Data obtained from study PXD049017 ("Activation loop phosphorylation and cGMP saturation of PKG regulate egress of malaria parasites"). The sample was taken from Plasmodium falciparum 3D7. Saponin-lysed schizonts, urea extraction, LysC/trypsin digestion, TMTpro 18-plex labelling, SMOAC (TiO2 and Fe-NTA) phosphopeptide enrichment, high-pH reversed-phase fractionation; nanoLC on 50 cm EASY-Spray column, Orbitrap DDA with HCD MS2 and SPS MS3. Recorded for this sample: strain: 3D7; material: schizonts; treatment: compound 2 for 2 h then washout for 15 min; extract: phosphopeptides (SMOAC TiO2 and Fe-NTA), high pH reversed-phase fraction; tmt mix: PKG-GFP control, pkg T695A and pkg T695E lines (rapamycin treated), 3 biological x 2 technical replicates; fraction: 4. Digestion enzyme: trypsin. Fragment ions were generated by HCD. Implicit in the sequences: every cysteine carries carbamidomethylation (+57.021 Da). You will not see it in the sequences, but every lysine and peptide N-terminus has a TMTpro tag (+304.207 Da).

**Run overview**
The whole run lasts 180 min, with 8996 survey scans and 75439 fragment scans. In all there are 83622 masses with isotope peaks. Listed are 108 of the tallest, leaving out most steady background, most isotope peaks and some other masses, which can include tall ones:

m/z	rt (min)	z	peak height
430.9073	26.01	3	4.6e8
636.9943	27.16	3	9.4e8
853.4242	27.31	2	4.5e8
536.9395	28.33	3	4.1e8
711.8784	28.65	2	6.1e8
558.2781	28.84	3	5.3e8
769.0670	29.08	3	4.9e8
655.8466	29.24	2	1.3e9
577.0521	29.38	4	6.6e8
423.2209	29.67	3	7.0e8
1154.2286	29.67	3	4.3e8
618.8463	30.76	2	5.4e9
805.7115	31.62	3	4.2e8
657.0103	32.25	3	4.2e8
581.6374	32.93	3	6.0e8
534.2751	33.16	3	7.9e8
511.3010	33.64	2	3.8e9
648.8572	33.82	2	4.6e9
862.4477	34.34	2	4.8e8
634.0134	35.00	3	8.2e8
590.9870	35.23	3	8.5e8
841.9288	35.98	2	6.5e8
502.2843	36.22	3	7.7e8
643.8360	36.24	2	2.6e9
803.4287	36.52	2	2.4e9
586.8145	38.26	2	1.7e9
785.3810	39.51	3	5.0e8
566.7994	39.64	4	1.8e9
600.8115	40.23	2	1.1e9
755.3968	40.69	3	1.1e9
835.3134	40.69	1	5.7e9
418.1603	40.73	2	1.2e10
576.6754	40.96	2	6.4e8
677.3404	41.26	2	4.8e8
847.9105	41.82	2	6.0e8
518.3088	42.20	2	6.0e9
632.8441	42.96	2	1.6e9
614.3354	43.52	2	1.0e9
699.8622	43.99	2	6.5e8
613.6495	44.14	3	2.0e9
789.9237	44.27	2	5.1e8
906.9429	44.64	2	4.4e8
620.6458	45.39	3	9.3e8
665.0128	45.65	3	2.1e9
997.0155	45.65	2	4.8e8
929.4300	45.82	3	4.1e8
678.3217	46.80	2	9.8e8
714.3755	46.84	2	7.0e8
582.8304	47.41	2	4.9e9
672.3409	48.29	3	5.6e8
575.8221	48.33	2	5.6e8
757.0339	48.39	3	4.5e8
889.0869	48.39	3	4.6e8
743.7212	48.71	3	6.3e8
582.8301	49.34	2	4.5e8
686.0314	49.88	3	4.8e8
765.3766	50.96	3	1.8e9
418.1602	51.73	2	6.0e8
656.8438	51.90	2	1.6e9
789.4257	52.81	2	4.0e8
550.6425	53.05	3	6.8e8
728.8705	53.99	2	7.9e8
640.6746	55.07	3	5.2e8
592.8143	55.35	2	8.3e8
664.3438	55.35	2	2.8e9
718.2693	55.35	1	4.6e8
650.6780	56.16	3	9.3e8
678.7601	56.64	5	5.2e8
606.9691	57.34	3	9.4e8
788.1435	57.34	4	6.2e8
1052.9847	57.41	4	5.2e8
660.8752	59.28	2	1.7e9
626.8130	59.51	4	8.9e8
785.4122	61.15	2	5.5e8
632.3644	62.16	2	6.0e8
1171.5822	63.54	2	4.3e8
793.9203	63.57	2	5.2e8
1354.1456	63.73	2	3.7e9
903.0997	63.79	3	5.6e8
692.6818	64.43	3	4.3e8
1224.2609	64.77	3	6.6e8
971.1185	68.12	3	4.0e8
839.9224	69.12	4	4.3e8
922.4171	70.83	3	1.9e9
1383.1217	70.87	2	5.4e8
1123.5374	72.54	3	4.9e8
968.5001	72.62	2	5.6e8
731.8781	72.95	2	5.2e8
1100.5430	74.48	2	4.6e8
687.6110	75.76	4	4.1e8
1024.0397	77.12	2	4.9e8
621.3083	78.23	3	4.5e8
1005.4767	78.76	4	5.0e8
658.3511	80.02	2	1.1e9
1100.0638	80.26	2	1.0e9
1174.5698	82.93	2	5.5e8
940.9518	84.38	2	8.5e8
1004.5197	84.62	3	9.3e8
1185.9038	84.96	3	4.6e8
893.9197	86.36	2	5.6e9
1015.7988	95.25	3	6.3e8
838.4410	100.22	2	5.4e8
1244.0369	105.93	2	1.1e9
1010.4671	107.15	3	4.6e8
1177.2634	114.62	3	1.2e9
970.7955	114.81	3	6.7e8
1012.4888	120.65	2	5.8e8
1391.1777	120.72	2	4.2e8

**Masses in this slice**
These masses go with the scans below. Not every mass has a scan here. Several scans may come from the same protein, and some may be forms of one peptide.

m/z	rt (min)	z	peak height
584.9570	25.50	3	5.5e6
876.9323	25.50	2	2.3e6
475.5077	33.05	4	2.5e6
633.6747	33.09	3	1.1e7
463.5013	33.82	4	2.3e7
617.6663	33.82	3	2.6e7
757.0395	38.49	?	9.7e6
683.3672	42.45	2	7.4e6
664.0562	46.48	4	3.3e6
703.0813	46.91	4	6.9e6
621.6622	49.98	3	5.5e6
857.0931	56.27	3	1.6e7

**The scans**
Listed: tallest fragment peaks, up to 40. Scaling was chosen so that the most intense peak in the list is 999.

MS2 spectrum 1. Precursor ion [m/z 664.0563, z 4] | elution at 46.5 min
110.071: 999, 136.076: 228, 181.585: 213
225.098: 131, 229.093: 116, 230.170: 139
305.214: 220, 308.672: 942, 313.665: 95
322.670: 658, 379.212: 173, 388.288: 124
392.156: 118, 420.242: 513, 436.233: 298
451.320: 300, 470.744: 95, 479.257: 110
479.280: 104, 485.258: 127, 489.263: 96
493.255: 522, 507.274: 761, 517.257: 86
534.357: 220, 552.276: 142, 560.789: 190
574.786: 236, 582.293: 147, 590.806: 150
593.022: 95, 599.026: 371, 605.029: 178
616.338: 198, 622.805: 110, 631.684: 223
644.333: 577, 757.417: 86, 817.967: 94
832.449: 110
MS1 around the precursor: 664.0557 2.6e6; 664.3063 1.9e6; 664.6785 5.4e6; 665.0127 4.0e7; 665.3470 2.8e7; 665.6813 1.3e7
Assigned peaks: imm. H = 110.071 | imm. Y = 136.076 | internal SH = 225.098 | internal NN = 229.093 | intact tag = 305.214 | b3-H2O++ = 313.665 | b3++ = 322.670 | b4++ = 379.212 | internal NNY = 392.156 | b1 = 420.242 | b5++ = 436.233 | y1 = 451.320 | a2 = 479.280 | b2-H2O = 489.263 | b6++ = 493.255 | b2 = 507.274 | y6-H3PO4++ = 517.257 | y2-CH4SO = 534.357 | b7++ = 574.786 | a3 = 616.338 | y8-H3PO4++ = 622.805 | b3 = 644.333 | b4 = 757.417
Candidate peptides:
- DSHLNNYYPNHS(+79.97)NDM(+15.99)K: confident, 98%

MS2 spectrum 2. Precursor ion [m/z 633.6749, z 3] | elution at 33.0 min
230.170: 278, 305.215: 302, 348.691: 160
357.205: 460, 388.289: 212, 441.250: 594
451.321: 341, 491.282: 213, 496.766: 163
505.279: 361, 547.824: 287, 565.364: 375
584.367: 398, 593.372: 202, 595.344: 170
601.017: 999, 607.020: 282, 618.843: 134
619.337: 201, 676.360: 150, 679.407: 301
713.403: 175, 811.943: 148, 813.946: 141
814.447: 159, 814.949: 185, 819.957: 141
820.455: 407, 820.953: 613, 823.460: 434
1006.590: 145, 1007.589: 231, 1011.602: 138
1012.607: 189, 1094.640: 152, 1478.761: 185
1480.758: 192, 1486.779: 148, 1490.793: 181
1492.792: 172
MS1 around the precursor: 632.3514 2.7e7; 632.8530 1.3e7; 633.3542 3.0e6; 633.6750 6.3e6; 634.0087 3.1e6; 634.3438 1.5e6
Assigned peaks: intact tag = 305.215 | b3-NH3++ = 348.691 | b3++ = 357.205 | b5-H3PO4++ = 441.250 | y1 = 451.321 | b6-H3PO4++ = 505.279 | y2 = 565.364 | p-H3PO4+++ = 601.017 | b8-H3PO4++ = 618.843 | y3 = 679.407 | b3 = 713.403
Candidate peptides:
- HRDVS(+79.97)QINNK: confident, 99%

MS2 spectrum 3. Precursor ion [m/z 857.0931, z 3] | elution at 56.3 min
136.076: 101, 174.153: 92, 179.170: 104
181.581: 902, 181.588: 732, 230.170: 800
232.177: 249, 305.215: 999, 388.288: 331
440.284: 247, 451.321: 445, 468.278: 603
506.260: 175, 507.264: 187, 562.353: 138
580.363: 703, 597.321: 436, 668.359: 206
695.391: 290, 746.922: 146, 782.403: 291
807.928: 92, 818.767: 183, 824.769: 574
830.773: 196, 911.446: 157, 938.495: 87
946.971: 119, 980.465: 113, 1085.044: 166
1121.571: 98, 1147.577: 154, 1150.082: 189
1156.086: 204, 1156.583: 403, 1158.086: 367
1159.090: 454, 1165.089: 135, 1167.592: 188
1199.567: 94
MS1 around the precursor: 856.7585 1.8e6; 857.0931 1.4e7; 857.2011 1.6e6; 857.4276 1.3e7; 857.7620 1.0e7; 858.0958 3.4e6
Assigned peaks: imm. Y = 136.076 | intact tag = 305.215 | a1 = 440.284 | y1 = 451.321 | b1 = 468.278 | y2-H2O = 562.353 | y2 = 580.363 | b2 = 597.321 | b3 = 668.359 | y3 = 695.391 | b4 = 782.403 | b5 = 911.446 | b6-H3PO4 = 980.465
Candidate peptides:
- YEANES(+79.97)SNKYDEK: possible, 45%
- YEANESS(+79.97)NKYDEK: unlikely, 30%
- YEANESSNKY(+79.97)DEK: unlikely, 25%
Same sequence; the site is what is uncertain.

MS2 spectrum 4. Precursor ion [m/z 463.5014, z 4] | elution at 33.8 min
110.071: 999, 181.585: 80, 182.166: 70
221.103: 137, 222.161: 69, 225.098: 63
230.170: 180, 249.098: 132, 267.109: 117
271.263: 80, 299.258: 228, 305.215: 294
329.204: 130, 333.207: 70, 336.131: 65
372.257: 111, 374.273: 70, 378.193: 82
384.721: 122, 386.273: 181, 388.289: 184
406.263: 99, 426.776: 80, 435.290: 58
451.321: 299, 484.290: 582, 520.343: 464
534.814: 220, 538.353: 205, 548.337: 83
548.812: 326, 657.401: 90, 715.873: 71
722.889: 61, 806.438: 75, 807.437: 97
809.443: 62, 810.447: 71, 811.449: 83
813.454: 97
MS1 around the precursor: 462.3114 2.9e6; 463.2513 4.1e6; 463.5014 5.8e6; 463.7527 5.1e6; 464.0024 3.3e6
Assigned peaks: imm. H = 110.071 | internal EH-H2O = 249.098 | internal EH = 267.109 | intact tag = 305.215 | y3-H3PO4++ = 329.204 | y3++ = 378.193 | b2++ = 426.776 | y1 = 451.321 | b3++ = 484.290 | y2-H3PO4 = 520.343 | b4++ = 548.812 | y3-H3PO4 = 657.401
Candidate peptides:
- KDDEHS(+79.97)K: confident, 99%

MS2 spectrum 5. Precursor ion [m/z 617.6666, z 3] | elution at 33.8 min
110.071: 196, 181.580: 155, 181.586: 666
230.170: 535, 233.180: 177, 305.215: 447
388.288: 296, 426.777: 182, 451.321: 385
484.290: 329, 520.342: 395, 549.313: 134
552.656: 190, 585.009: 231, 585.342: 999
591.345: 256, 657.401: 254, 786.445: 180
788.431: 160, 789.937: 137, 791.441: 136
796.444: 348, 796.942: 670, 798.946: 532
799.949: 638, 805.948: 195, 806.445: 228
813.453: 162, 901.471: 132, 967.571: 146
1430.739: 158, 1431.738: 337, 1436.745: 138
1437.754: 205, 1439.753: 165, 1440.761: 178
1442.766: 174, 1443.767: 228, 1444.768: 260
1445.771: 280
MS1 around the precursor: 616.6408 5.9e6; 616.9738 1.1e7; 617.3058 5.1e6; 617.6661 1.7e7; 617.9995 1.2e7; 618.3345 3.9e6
The same neutral mass as scan 4, at another charge and at about the same time. Recurring here: that scan's b2++, b3++ and y1.
Assigned peaks: imm. H = 110.071 | intact tag = 305.215 | b2++ = 426.777 | y1 = 451.321 | b3++ = 484.290 | y2-H3PO4 = 520.342 | p-H3PO4+++ = 585.009 | y3-H3PO4 = 657.401 | y4-H3PO4 = 786.445 | y5-H3PO4 = 901.471 | b3 = 967.571
Candidate peptides:
- KDDEHS(+79.97)K: confident, 99%

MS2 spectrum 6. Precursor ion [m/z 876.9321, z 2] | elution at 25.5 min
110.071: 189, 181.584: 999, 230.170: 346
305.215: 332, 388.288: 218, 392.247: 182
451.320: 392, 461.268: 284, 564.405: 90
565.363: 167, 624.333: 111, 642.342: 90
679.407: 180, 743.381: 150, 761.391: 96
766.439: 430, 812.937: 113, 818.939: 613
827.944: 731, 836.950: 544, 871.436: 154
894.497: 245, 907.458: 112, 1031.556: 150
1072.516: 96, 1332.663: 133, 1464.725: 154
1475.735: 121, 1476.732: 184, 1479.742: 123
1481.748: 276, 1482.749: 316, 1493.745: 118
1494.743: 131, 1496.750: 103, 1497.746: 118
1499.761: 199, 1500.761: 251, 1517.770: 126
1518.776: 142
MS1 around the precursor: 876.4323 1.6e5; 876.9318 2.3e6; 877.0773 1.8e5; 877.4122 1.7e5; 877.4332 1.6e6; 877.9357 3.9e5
Assigned peaks: imm. H = 110.071 | intact tag = 305.215 | b1 = 392.247 | y1 = 451.320 | b2-H3PO4 = 461.268 | y2 = 565.363 | b3-H3PO4 = 624.333 | y3 = 679.407 | b4-H3PO4 = 761.391 | y4 = 766.439 | p-H3PO4++ = 827.944 | y5 = 894.497 | y6 = 1031.556
Candidate peptides:
- SS(+79.97)YHQSNNK: probable, 95%

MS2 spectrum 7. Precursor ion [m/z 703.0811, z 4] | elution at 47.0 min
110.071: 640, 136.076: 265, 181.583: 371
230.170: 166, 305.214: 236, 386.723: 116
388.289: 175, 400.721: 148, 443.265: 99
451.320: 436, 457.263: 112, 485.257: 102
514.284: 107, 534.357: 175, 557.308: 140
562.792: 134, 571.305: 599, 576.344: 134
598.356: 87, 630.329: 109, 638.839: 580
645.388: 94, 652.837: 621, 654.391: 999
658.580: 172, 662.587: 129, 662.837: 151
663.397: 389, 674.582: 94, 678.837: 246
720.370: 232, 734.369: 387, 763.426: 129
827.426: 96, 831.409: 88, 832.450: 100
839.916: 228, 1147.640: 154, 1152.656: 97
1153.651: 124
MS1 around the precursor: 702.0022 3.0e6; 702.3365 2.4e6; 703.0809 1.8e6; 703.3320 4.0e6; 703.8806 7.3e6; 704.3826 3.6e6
Against scan 1, the neutral mass is about 156.10 Da heavier. Shared peaks include that scan's y1. Shifted by that mass, divided by the ion's charge: that scan's b1 to 576.344 (b2 here), b3++ to 400.721 (b4++ here), b4++ to 457.263 (b5++ here), b5++ to 514.284 (b6++ here), b6++ to 571.305 (b7++ here).
Assigned peaks: imm. H = 110.071 | imm. Y = 136.076 | intact tag = 305.214 | b4++ = 400.721 | y1 = 451.320 | b5++ = 457.263 | b6++ = 514.284 | y2-CH4SO = 534.357 | b7-NH3++ = 562.792 | b7++ = 571.305 | b2 = 576.344 | y2 = 598.356 | b8++ = 652.837 | b9++ = 734.369 | y4-CH4SO = 763.426 | y4 = 827.426 | b11-NH3++ = 831.409 | b11++ = 839.916
Candidate peptides:
- RDSHLNNYYPNHS(+79.97)NDM(+15.99)K: confident, 99%

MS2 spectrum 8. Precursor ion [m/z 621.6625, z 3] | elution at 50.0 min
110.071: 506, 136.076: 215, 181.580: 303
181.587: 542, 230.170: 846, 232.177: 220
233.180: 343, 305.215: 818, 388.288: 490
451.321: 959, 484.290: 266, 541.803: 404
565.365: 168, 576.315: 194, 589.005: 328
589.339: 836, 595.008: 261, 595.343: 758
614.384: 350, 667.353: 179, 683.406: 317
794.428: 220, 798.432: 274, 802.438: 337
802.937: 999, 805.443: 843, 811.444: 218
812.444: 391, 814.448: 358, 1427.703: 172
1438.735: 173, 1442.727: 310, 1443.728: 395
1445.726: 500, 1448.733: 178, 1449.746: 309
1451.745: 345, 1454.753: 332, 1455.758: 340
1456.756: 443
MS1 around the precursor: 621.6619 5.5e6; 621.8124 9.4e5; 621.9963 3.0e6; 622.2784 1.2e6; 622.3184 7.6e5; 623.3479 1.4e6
Assigned peaks: imm. Y = 136.076 | intact tag = 305.215 | y1 = 451.321 | b3++ = 484.290 | b4++ = 541.803 | b5-H3PO4++ = 576.315 | p-H3PO4+++ = 589.005 | y2 = 614.384 | y3-H3PO4 = 683.406 | y4-H3PO4 = 798.432
Candidate peptides:
- KDDDS(+79.97)YK: confident, 99%

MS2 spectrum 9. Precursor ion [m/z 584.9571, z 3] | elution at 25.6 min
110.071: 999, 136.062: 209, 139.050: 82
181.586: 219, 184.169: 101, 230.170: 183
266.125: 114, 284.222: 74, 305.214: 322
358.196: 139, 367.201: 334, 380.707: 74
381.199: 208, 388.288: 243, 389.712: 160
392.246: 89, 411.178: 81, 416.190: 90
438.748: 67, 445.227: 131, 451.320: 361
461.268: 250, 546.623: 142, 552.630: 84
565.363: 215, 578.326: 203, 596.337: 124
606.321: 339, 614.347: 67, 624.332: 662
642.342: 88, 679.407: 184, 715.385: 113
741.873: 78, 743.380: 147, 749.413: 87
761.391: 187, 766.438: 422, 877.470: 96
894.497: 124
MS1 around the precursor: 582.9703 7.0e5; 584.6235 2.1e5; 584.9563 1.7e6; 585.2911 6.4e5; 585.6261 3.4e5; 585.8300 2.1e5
Same neutral mass as scan 6, at another charge and at about the same time. The peaks in common include scan 6's b1, y1, y2, y3, y4 and y5.
Assigned peaks: imm. H = 110.071 | internal HQ = 266.125 | intact tag = 305.214 | b4-H3PO4++ = 381.199 | b1 = 392.246 | y5-H2O++ = 438.748 | b5-H3PO4++ = 445.227 | y1 = 451.320 | b2-H3PO4 = 461.268 | y2 = 565.363 | b3-H3PO4 = 624.332 | y3 = 679.407 | y4-NH3 = 749.413 | b4-H3PO4 = 761.391 | y4 = 766.438 | y5-NH3 = 877.470 | y5 = 894.497
Candidate peptides:
- SS(+79.97)YHQSNNK: probable, 95%

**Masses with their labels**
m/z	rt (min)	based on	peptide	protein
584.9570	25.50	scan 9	SS(+79.97)YHQSNNK	Uncharacterized protein (Q8IBL9)
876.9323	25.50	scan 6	SS(+79.97)YHQSNNK	Uncharacterized protein (Q8IBL9)
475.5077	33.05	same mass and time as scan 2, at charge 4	HRDVS(+79.97)QINNK	Uncharacterized protein (Q8IBL9)
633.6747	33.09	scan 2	HRDVS(+79.97)QINNK	Uncharacterized protein (Q8IBL9)
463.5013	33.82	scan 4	KDDEHS(+79.97)K	Uncharacterized protein (Q8IBL9)
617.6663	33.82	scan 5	KDDEHS(+79.97)K	Uncharacterized protein (Q8IBL9)
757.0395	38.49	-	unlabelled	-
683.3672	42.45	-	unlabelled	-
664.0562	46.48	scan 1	DSHLNNYYPNHS(+79.97)NDM(+15.99)K	Uncharacterized protein (Q8IBL9)
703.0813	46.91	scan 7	RDSHLNNYYPNHS(+79.97)NDM(+15.99)K	Uncharacterized protein (Q8IBL9)
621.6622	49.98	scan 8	KDDDS(+79.97)YK	Uncharacterized protein (Q8IBL9)
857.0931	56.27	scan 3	YEANES(+79.97)SNKYDEK (site uncertain)	Uncharacterized protein (Q8IBL9)

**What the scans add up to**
- Scans 1, 2, 3, 4, 5, 6, 7, 8 and 9: 7 peptides of Uncharacterized protein (PF3D7_0723400, Q8IBL9). These scans cover residues 5-26, 44-50, 87-93, 195-204 and 274-290 of its 1422 residues.